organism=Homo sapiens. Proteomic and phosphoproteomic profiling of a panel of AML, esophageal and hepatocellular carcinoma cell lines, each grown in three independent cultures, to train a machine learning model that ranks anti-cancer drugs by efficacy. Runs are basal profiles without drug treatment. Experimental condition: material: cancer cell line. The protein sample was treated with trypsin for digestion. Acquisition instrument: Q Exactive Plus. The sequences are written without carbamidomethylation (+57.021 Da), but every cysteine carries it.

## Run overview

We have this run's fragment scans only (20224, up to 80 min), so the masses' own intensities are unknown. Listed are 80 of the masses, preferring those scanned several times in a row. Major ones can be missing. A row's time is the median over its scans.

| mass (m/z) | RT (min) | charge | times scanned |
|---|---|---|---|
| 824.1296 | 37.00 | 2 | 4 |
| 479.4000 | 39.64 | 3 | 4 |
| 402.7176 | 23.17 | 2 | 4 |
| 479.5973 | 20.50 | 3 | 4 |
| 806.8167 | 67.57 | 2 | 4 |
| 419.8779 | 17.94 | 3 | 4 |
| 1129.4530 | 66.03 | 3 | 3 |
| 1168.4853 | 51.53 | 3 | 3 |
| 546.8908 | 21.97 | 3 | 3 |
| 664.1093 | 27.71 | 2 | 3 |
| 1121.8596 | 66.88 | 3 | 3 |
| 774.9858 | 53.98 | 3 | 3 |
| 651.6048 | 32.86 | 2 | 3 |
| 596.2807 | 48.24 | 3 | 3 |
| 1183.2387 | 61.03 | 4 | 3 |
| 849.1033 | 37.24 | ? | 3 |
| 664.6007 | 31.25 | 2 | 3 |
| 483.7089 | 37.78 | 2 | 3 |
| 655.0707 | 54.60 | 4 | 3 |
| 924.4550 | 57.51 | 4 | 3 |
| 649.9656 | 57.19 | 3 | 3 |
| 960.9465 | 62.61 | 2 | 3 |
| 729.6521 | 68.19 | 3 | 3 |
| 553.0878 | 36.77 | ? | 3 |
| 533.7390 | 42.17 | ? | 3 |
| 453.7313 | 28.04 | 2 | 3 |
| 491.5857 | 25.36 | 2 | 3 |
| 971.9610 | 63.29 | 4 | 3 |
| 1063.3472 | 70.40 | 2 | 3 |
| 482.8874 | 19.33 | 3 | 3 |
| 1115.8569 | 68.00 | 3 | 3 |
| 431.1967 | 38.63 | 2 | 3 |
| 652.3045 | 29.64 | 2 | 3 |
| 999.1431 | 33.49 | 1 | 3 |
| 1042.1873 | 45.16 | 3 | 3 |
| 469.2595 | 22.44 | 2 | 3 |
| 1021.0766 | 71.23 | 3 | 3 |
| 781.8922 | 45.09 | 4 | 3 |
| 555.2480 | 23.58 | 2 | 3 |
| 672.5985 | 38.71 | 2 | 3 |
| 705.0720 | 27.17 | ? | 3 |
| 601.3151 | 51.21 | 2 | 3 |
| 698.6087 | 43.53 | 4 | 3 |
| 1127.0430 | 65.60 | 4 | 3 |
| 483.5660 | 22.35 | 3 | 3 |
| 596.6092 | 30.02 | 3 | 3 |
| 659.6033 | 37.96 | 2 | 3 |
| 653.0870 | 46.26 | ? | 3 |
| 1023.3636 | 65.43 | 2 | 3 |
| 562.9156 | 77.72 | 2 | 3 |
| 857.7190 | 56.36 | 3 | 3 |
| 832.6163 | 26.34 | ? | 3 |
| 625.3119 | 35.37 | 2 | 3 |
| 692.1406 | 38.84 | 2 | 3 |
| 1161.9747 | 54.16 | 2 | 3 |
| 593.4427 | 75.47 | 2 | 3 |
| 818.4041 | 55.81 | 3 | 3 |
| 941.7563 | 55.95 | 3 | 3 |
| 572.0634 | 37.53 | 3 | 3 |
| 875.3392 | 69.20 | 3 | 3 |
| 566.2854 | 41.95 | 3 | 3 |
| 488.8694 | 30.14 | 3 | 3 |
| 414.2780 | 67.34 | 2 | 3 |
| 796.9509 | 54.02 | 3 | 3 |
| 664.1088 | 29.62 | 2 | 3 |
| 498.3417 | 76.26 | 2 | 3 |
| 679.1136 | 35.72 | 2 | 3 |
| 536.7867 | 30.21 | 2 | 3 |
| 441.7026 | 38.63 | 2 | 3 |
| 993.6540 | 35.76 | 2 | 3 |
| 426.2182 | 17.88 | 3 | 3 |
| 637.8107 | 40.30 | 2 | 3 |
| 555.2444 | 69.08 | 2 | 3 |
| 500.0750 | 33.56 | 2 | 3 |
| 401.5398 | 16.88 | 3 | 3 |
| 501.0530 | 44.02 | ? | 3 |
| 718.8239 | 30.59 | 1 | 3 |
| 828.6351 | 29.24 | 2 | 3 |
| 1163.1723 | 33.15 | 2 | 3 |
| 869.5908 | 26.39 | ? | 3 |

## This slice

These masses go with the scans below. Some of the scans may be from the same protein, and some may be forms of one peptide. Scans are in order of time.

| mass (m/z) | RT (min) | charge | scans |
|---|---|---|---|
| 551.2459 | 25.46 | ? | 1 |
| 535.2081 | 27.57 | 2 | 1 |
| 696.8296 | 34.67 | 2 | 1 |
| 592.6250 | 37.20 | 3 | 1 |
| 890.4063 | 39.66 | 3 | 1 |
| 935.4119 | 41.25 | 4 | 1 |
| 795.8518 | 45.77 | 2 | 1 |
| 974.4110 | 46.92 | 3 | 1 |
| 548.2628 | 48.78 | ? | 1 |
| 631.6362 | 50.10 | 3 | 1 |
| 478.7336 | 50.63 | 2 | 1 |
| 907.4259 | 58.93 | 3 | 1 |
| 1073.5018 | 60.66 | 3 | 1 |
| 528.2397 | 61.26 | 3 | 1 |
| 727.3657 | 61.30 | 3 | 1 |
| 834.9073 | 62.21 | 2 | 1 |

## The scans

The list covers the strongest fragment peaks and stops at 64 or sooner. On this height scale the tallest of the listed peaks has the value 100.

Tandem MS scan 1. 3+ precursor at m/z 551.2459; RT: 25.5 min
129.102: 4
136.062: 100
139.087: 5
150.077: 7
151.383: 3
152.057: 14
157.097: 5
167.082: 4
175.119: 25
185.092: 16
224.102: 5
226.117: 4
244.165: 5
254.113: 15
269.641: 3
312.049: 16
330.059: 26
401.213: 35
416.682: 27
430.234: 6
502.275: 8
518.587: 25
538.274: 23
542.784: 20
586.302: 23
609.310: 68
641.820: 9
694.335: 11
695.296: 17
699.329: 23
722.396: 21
Interpretation: S[Phospho]PSESPQHIAHPER (prob. 0.90); alternatively SPS[Phospho]ESPQHIAHPER (prob. 0.05)
Positional isomers that this scan does not fully resolve.
Protein: Zinc finger FYVE domain-containing protein 26 (ZFYVE26, Q68DK2)
Fragment assignments (best match):
157.097,int. PS-28
167.082,b2-98
175.119,y1
185.092,int. PS
226.117,int. PQ
254.113,b3-98
269.641,y4^2+
401.213,y3
416.682,b8-98^2+
430.234,y7^2+
518.587,prec-98^3+
538.274,y4
542.784,y9^2+
586.302,y10^2+
609.310,y5
641.820,y11-18^2+
694.335,y12^2+
695.296,b7-98
722.396,y6

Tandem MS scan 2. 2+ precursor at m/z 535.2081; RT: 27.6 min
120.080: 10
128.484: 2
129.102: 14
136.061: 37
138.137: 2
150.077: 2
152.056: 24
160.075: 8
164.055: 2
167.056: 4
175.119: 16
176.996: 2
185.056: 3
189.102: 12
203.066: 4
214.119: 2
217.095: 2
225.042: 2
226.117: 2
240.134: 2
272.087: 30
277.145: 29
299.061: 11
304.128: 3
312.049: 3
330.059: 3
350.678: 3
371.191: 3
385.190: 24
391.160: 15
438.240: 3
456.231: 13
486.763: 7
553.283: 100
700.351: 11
Interpretation: SDS[Phospho]FPGSHR (prob. 0.98)
Protein: Rho guanine nucleotide exchange factor 5 (ARHGEF5, Q12774)
Fragment assignments:
120.080,immonium F
175.119,y1
185.056,b2-18
203.066,b2
272.087,b3-98
277.145,y5^2+
350.678,y6^2+
385.190,y7-98^2+
456.231,y4
553.283,y5
700.351,y6

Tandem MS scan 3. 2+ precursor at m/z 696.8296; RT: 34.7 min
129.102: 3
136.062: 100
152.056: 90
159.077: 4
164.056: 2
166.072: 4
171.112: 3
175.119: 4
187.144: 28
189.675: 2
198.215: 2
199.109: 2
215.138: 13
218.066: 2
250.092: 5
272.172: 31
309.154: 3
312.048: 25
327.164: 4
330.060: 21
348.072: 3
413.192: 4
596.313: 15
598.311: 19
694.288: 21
Interpretation: TLGTPTQPGST[Phospho]PR (prob. 0.70); alternatively TLGTPTQPGS[Phospho]TPR (prob. 0.20)
Positional isomers that this scan does not fully resolve.
Protein: Nucleoporin NUP35 (NUP35, Q8NFH5)
Fragment assignments (best match):
175.119,y1
187.144,a2
215.138,b2
272.172,y2
309.154,int. PTQ-18
327.164,int. PTQ
596.313,y6-98
694.288,y6

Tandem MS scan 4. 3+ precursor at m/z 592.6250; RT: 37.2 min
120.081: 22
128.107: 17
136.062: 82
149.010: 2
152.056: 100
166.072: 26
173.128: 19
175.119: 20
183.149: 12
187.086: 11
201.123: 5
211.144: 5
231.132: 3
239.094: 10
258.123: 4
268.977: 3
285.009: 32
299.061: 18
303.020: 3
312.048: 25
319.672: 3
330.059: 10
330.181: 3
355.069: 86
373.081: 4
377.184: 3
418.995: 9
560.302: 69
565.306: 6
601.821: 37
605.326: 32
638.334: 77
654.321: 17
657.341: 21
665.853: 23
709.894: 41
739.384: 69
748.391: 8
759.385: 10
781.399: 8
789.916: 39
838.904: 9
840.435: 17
Interpretation: VTFQT[Phospho]PLRDPQTHR (prob. 0.99)
Protein: Transforming acidic coiled-coil-containing protein 3 (TACC3, Q9Y6A5)
Fragment assignments:
120.081,immonium F
173.128,a2
175.119,y1
201.123,b2
319.672,y5^2+
330.181,b3-18
377.184,y6^2+
560.302,y9^2+
601.821,y10-98^2+
638.334,y5
665.853,y11-98^2+
739.384,y12-98^2+
789.916,y13-98^2+
838.904,y13^2+

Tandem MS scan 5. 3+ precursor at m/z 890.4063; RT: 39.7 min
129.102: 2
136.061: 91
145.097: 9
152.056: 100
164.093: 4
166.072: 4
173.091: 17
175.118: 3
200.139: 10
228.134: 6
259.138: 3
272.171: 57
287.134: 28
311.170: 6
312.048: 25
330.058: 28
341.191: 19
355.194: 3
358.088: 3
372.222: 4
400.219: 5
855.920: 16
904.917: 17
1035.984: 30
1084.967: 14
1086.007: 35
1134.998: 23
Interpretation: TANLTGTDSPETDASASLQQNKS[Phospho]PR (prob. 0.85)
Protein: Partitioning defective 3 homolog B (PARD3B, Q8TEW8)
Fragment assignments:
145.097,a2
173.091,b2
175.118,y1
259.138,a3
272.171,y2
287.134,b3
341.191,y3-98
372.222,a4
400.219,b4
855.920,y16-98^2+
904.917,y16^2+
1035.984,y20-98^2+
1084.967,y20^2+

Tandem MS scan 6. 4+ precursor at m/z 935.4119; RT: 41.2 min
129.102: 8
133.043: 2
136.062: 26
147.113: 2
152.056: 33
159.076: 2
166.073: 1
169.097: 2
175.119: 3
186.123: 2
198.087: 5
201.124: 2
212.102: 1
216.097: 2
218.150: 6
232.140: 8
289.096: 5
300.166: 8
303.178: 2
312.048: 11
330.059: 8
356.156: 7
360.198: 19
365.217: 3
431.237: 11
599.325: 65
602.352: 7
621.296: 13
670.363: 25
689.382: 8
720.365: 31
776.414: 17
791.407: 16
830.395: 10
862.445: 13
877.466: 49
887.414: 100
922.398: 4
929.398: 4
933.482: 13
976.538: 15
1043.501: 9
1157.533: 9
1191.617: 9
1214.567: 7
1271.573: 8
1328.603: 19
Interpretation: GKSS[Phospho]PICSTTGDDKLCADSACQQNTVTSSGDLVAK (prob. 0.50); alternatively GKS[Phospho]SPICSTTGDDKLCADSACQQNTVTSSGDLVAK (prob. 0.15); alternatively GKSSPICS[Phospho]TTGDDKLCADSACQQNTVTSSGDLVAK (prob. 0.10); alternatively GKSSPICSTTGDDKLCADS[Phospho]ACQQNTVTSSGDLVAK (prob. 0.10)
Positional isomers that this scan does not fully resolve.
Protein: A-kinase anchor protein 13 (AKAP13, Q12802), if the peptide is right
Fragment assignments (best match):
129.102,y1-18
133.043,immonium C(cam)
147.113,y1
169.097,b2-17
186.123,b2
201.124,y2-17
218.150,y2
602.352,y6
689.382,y7
776.414,y8
877.466,y9
976.538,y10
1191.617,y12

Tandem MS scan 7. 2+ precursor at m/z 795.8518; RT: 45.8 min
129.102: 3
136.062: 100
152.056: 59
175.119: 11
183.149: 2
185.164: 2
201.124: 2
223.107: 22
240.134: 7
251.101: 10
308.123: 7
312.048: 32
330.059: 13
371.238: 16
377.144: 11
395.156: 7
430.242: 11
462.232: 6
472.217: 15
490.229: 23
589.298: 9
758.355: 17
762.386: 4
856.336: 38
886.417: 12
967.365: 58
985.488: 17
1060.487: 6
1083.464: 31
Interpretation: SYGSLVQSACS[Phospho]PVR (prob. 0.95)
Protein: LysM and putative peptidoglycan-binding domain-containing protein 1 (LYSMD1, Q96S90)
Fragment assignments:
175.119,y1
201.124,int. SL
223.107,a2
251.101,b2
308.123,b3
371.238,y3
377.144,b4-18
395.156,b4
490.229,b5-18
589.298,b6-18
758.355,y7-98
856.336,y7
886.417,y8-98
967.365,y8-17
985.488,y9-98
1083.464,y9

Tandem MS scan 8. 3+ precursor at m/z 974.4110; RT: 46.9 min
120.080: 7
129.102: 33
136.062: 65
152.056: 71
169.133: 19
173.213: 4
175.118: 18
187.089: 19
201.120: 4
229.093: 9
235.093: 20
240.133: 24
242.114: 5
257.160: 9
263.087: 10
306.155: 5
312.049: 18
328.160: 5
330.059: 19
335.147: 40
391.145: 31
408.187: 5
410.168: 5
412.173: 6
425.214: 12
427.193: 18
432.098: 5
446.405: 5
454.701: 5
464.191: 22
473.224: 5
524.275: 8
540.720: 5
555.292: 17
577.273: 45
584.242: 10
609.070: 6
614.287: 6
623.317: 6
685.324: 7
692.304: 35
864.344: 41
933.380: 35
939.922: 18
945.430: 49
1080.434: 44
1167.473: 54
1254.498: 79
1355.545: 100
Interpretation: MMQKPGSNAPVGGNVTSSFS[Phospho]GDDLECR (prob. 0.99)
Protein: Cancer/testis antigen family 45 member A1 (CT45A1, Q5HYN5) (or a close relative)
Fragment assignments:
120.080,immonium F
175.118,y1
201.120,int. VT
229.093,int. GGN
235.093,a2
242.114,int. PGS
257.160,int. QK
263.087,b2
328.160,b6-18^2+
335.147,y2
391.145,b3
425.214,int. PVGGN
427.193,int. PGSNA
464.191,y3
473.224,b9^2+
540.720,y9-98^2+
577.273,y4
584.242,y10-98^2+
685.324,b14^2+
692.304,y5
864.344,y7
933.380,y8-98
939.922,y18-98^2+
945.430,b9
1080.434,y9-98
1167.473,y10-98
1254.498,y11-98
1355.545,y12-98

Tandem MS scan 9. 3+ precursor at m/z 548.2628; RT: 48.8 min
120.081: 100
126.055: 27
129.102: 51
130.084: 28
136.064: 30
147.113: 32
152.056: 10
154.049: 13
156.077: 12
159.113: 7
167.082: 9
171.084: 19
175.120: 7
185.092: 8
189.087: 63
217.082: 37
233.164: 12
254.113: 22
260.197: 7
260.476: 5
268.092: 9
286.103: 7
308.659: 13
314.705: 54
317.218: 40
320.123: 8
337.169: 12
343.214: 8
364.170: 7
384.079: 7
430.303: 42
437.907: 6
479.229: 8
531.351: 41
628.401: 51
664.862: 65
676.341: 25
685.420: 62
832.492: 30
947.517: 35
Interpretation: SES[Phospho]PSKDFGPTLGLK (prob. 0.95)
Protein: Partitioning defective 3 homolog B (PARD3B, Q8TEW8)
Fragment assignments:
120.081,immonium F
129.102,y1-18
147.113,y1
159.113,y3^2+
167.082,int. PS-18
185.092,int. PS
189.087,a2
217.082,b2
260.197,y2
286.103,b3-98
314.705,y6^2+
317.218,y3
320.123,int. DFG
343.214,y7^2+
384.079,b3
430.303,y4
531.351,y5
628.401,y6
664.862,y13-98^2+
685.420,y7
832.492,y8
947.517,y9

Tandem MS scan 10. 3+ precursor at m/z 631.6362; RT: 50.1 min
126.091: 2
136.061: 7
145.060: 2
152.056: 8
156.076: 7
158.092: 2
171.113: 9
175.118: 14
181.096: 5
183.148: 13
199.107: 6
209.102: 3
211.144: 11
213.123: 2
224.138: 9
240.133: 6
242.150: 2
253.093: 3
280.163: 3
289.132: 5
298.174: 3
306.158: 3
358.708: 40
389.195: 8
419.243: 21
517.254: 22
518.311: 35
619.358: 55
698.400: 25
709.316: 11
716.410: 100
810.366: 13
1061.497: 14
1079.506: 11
Interpretation: GSLQAHDTSS[Phospho]LPTVIMR (prob. 0.45); alternatively GSLQAHDTS[Phospho]SLPTVIMR (prob. 0.45)
Positional isomers that this scan does not fully resolve.
Protein: A-kinase anchor protein 13 (AKAP13, Q12802)
Fragment assignments (best match):
145.060,b2
158.092,y1-17
171.113,int. PT-28
175.118,y1
181.096,int. PT-18
183.148,int. LP-28
199.107,int. PT
209.102,int. AH
211.144,int. LP
240.133,b3-18
242.150,int. LQ
253.093,int. HD
280.163,int. PTV-18
289.132,y2-17
298.174,int. PTV
306.158,y2
358.708,y6^2+
419.243,y3
518.311,y4
619.358,y5
698.400,y6-18
709.316,b7
716.410,y6
810.366,b8
1079.506,b11-98

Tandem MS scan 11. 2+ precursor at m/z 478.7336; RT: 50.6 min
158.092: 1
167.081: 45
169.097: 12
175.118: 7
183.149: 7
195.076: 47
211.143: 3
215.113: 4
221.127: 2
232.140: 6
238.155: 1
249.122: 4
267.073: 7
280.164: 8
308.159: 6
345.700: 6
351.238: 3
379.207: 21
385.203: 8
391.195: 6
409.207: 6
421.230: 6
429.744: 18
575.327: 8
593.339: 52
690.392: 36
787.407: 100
Interpretation: VS[Phospho]PLTFGR (prob. 0.99)
Protein: Caveolae-associated protein 2 (CAVIN2, O95810)
Fragment assignments:
158.092,y1-17
169.097,b2-98
175.118,y1
183.149,int. PL-28
211.143,int. PL
215.113,y2-17
221.127,int. TF-28
232.140,y2
249.122,int. TF
267.073,b2
345.700,y6^2+
379.207,y3
429.744,prec-98^2+
575.327,y5-18
593.339,y5
690.392,y6

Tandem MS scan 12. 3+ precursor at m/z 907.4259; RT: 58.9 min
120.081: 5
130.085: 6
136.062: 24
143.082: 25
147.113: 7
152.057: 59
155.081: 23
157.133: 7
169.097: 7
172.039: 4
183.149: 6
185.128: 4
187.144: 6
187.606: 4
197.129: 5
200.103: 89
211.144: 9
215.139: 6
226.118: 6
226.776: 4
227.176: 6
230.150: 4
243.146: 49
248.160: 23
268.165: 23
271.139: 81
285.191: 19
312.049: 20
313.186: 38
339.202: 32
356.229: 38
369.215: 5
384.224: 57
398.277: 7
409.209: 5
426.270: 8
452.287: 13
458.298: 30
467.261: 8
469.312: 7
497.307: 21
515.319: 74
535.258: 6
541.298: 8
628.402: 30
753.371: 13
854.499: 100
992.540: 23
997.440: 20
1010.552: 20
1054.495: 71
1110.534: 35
Interpretation: AAGALLTEGEACHMSLSS[Phospho]PELGPLTK (prob. 0.65); alternatively AAGALLTEGEACHMSLS[Phospho]SPELGPLTK (prob. 0.25); alternatively AAGALLTEGEACHMS[Phospho]LSSPELGPLTK (prob. 0.05)
Positional isomers that this scan does not fully resolve.
Protein: A-kinase anchor protein 13 (AKAP13, Q12802)
Fragment assignments (best match):
130.085,y1-17
143.082,b2
147.113,y1
155.081,int. GP
157.133,int. AL-28
183.149,int. PL-28
185.128,int. AL
187.144,int. LT-28
197.129,int. LT-18
200.103,b3
211.144,int. PL
215.139,int. LT
227.176,int. LL
230.150,y2-18
243.146,a4
248.160,y2
268.165,int. LGP
271.139,b4
313.186,int. AGAL
356.229,a5
369.215,int. GPLT
384.224,b5
458.298,y4
469.312,a6
497.307,b6
515.319,y5
628.402,y6
854.499,y8
997.440,y18^2+
1010.552,y10-98
1054.495,b21-98^2+

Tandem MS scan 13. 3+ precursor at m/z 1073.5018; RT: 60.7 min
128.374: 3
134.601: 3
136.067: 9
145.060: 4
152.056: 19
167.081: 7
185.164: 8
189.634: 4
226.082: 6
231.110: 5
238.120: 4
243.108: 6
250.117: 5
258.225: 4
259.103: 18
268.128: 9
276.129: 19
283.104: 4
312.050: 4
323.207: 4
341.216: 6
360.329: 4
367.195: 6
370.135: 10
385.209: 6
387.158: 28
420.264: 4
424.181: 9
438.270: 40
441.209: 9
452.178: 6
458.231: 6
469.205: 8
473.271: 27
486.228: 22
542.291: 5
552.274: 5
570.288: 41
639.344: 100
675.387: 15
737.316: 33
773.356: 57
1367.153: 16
Interpretation: SGNQVSEYISNTFLDKQNDVEIPS[Phospho]PTQK (prob. 0.90)
Protein: Isoform PDE4B3 of 3',5'-cyclic-AMP phosphodiesterase 4B (PDE4B, Q07343-3) (or a close relative)
Fragment assignments:
145.060,b2
231.110,a3
243.108,int. NQ
259.103,b3
370.135,b4-17
387.158,b4
458.231,a5
469.205,b5-17
473.271,y4
486.228,b5
542.291,y5-98
639.344,y6-98
737.316,y6
773.356,y13-18^2+
1367.153,y23^2+

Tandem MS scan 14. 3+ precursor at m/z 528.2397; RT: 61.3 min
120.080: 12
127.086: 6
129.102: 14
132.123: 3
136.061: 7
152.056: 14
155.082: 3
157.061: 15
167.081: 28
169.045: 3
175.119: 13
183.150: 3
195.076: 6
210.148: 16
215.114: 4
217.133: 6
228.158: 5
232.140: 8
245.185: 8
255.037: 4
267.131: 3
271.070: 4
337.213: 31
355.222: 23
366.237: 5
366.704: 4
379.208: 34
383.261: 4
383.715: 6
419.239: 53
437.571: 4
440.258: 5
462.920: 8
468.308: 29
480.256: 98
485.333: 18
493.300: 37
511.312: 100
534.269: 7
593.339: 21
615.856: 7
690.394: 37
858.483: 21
Compared with scan 11, the neutral mass is about 626.24 Da heavier. Recurring here: that scan's y1, y2, y3, y5 and y6.
Interpretation: SS[Phospho]PFKVS[Phospho]PLTFGR (prob. 0.80); alternatively S[Phospho]SPFKVS[Phospho]PLTFGR (prob. 0.15)
Positional isomers that this scan does not fully resolve.
Protein: Caveolae-associated protein 2 (CAVIN2, O95810)
Fragment assignments (best match):
120.080,immonium F
157.061,b2-98
175.119,y1
215.114,y2-17
232.140,y2
255.037,b2
379.208,y3
480.256,y4
534.269,y9-17^2+
593.339,y5
615.856,y11-98^2+
690.394,y6
858.483,y8-98

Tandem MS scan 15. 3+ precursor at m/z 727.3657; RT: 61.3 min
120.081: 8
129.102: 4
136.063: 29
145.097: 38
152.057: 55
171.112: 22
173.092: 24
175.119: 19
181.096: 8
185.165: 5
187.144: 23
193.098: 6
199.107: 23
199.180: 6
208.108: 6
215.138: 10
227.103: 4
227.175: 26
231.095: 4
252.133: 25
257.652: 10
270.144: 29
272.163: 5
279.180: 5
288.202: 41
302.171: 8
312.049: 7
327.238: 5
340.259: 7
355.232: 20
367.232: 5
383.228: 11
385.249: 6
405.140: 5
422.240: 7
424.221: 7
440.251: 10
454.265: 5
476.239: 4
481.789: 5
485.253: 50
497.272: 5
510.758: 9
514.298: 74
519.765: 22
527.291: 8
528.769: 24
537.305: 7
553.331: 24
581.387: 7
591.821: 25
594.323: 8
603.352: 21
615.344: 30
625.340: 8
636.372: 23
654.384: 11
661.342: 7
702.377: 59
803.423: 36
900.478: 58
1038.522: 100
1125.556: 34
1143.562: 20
Interpretation: TAPTALGITLSSS[Phospho]PTSTPELR (prob. 0.90); alternatively TAPTALGITLSS[Phospho]SPTSTPELR (prob. 0.05)
Positional isomers that this scan does not fully resolve.
Protein: Multiple PDZ domain protein (MPDZ, O75970)
Fragment assignments (best match):
145.097,a2
171.112,int. LG
173.092,b2
175.119,y1
181.096,int. PT-18
187.144,int. IT-28
199.107,int. PT
215.138,int. IT
227.103,int. PE
252.133,b3-18
257.652,y4^2+
270.144,b3
272.163,int. GIT
288.202,y2
302.171,int. TLS
355.232,int. ALGI
383.228,int. PTAL
424.221,b5-18
440.251,int. PTALG
485.253,y9-98^2+
497.272,y4-17
514.298,y4
528.769,y10-98^2+
537.305,b6-18
553.331,int. PTALGI
594.323,b7-18
615.344,y5
702.377,y6
803.423,y7
900.478,y8
1143.562,y11-98

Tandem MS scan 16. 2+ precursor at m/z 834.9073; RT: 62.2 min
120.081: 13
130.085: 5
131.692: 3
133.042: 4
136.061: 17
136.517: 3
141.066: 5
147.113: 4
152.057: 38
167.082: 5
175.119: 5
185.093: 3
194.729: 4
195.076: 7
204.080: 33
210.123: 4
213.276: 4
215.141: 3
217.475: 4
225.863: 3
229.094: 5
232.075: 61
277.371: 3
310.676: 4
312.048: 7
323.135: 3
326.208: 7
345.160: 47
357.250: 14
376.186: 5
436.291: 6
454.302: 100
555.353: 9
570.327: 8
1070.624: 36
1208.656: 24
Interpretation: CALSS[Phospho]PSLAFTPPIK (prob. 0.95)
Protein: Nucleoporin NUP35 (NUP35, Q8NFH5)
Fragment assignments:
120.081,immonium F
130.085,y1-17
133.042,a1
147.113,y1
167.082,int. PS-18
185.093,int. PS
204.080,a2
232.075,b2
345.160,b3
357.250,y3
436.291,y4-18
454.302,y4
555.353,y5
570.327,y11-98^2+
1070.624,y10

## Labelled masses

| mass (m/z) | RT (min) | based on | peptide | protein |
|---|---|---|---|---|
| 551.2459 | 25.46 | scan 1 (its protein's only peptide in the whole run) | S[Phospho]PSESPQHIAHPER (site uncertain) | ZFYVE26 (rests on one peptide) |
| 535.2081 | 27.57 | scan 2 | SDS[Phospho]FPGSHR | ARHGEF5 |
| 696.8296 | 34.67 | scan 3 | TLGTPTQPGST[Phospho]PR (site uncertain) | NUP35 |
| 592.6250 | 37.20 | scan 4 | VTFQT[Phospho]PLRDPQTHR | TACC3 |
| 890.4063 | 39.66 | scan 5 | TANLTGTDSPETDASASLQQNKS[Phospho]PR | PARD3B |
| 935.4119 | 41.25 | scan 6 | GKSS[Phospho]PICSTTGDDKLCADSACQQNTVTSSGDLVAK (only a guess) | AKAP13, if the peptide is right |
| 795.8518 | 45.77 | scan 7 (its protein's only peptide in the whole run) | SYGSLVQSACS[Phospho]PVR | LYSMD1 (rests on one peptide) |
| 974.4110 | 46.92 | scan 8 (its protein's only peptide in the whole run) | MMQKPGSNAPVGGNVTSSFS[Phospho]GDDLECR | CT45A1 (or a close relative) (rests on one peptide) |
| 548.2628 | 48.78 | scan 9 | SES[Phospho]PSKDFGPTLGLK | PARD3B |
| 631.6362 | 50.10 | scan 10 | GSLQAHDTSS[Phospho]LPTVIMR (site uncertain) | AKAP13 |
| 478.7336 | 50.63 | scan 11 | VS[Phospho]PLTFGR | CAVIN2 |
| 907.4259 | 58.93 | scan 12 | AAGALLTEGEACHMSLSS[Phospho]PELGPLTK (site uncertain) | AKAP13 |
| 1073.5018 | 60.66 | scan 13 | SGNQVSEYISNTFLDKQNDVEIPS[Phospho]PTQK | PDE4B (or a close relative) |
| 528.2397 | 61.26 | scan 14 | SS[Phospho]PFKVS[Phospho]PLTFGR (site uncertain) | CAVIN2 |
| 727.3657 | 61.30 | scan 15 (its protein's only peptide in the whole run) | TAPTALGITLSSS[Phospho]PTSTPELR (site uncertain) | MPDZ (rests on one peptide) |
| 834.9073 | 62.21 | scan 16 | CALSS[Phospho]PSLAFTPPIK | NUP35 |

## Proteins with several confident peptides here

- Scans 3 and 16: 2 peptides of Nucleoporin NUP35 (NUP35, Q8NFH5). These scans cover residues 255-282 of its 326 residues.
- Scans 5 and 9: 2 peptides of Partitioning defective 3 homolog B (PARD3B, Q8TEW8). These scans cover residues 330-354 and 728-742 of its 1205 residues.
- Scans 10 and 12: 2 peptides of A-kinase anchor protein 13 (AKAP13, Q12802). These scans cover residues 1265-1290 and 1848-1864 of its 2813 residues. Scan 6 may belong here too.
- Scans 11 and 14: 2 peptides of Caveolae-associated protein 2 (CAVIN2, O95810). These scans cover residues 287-299 of its 425 residues.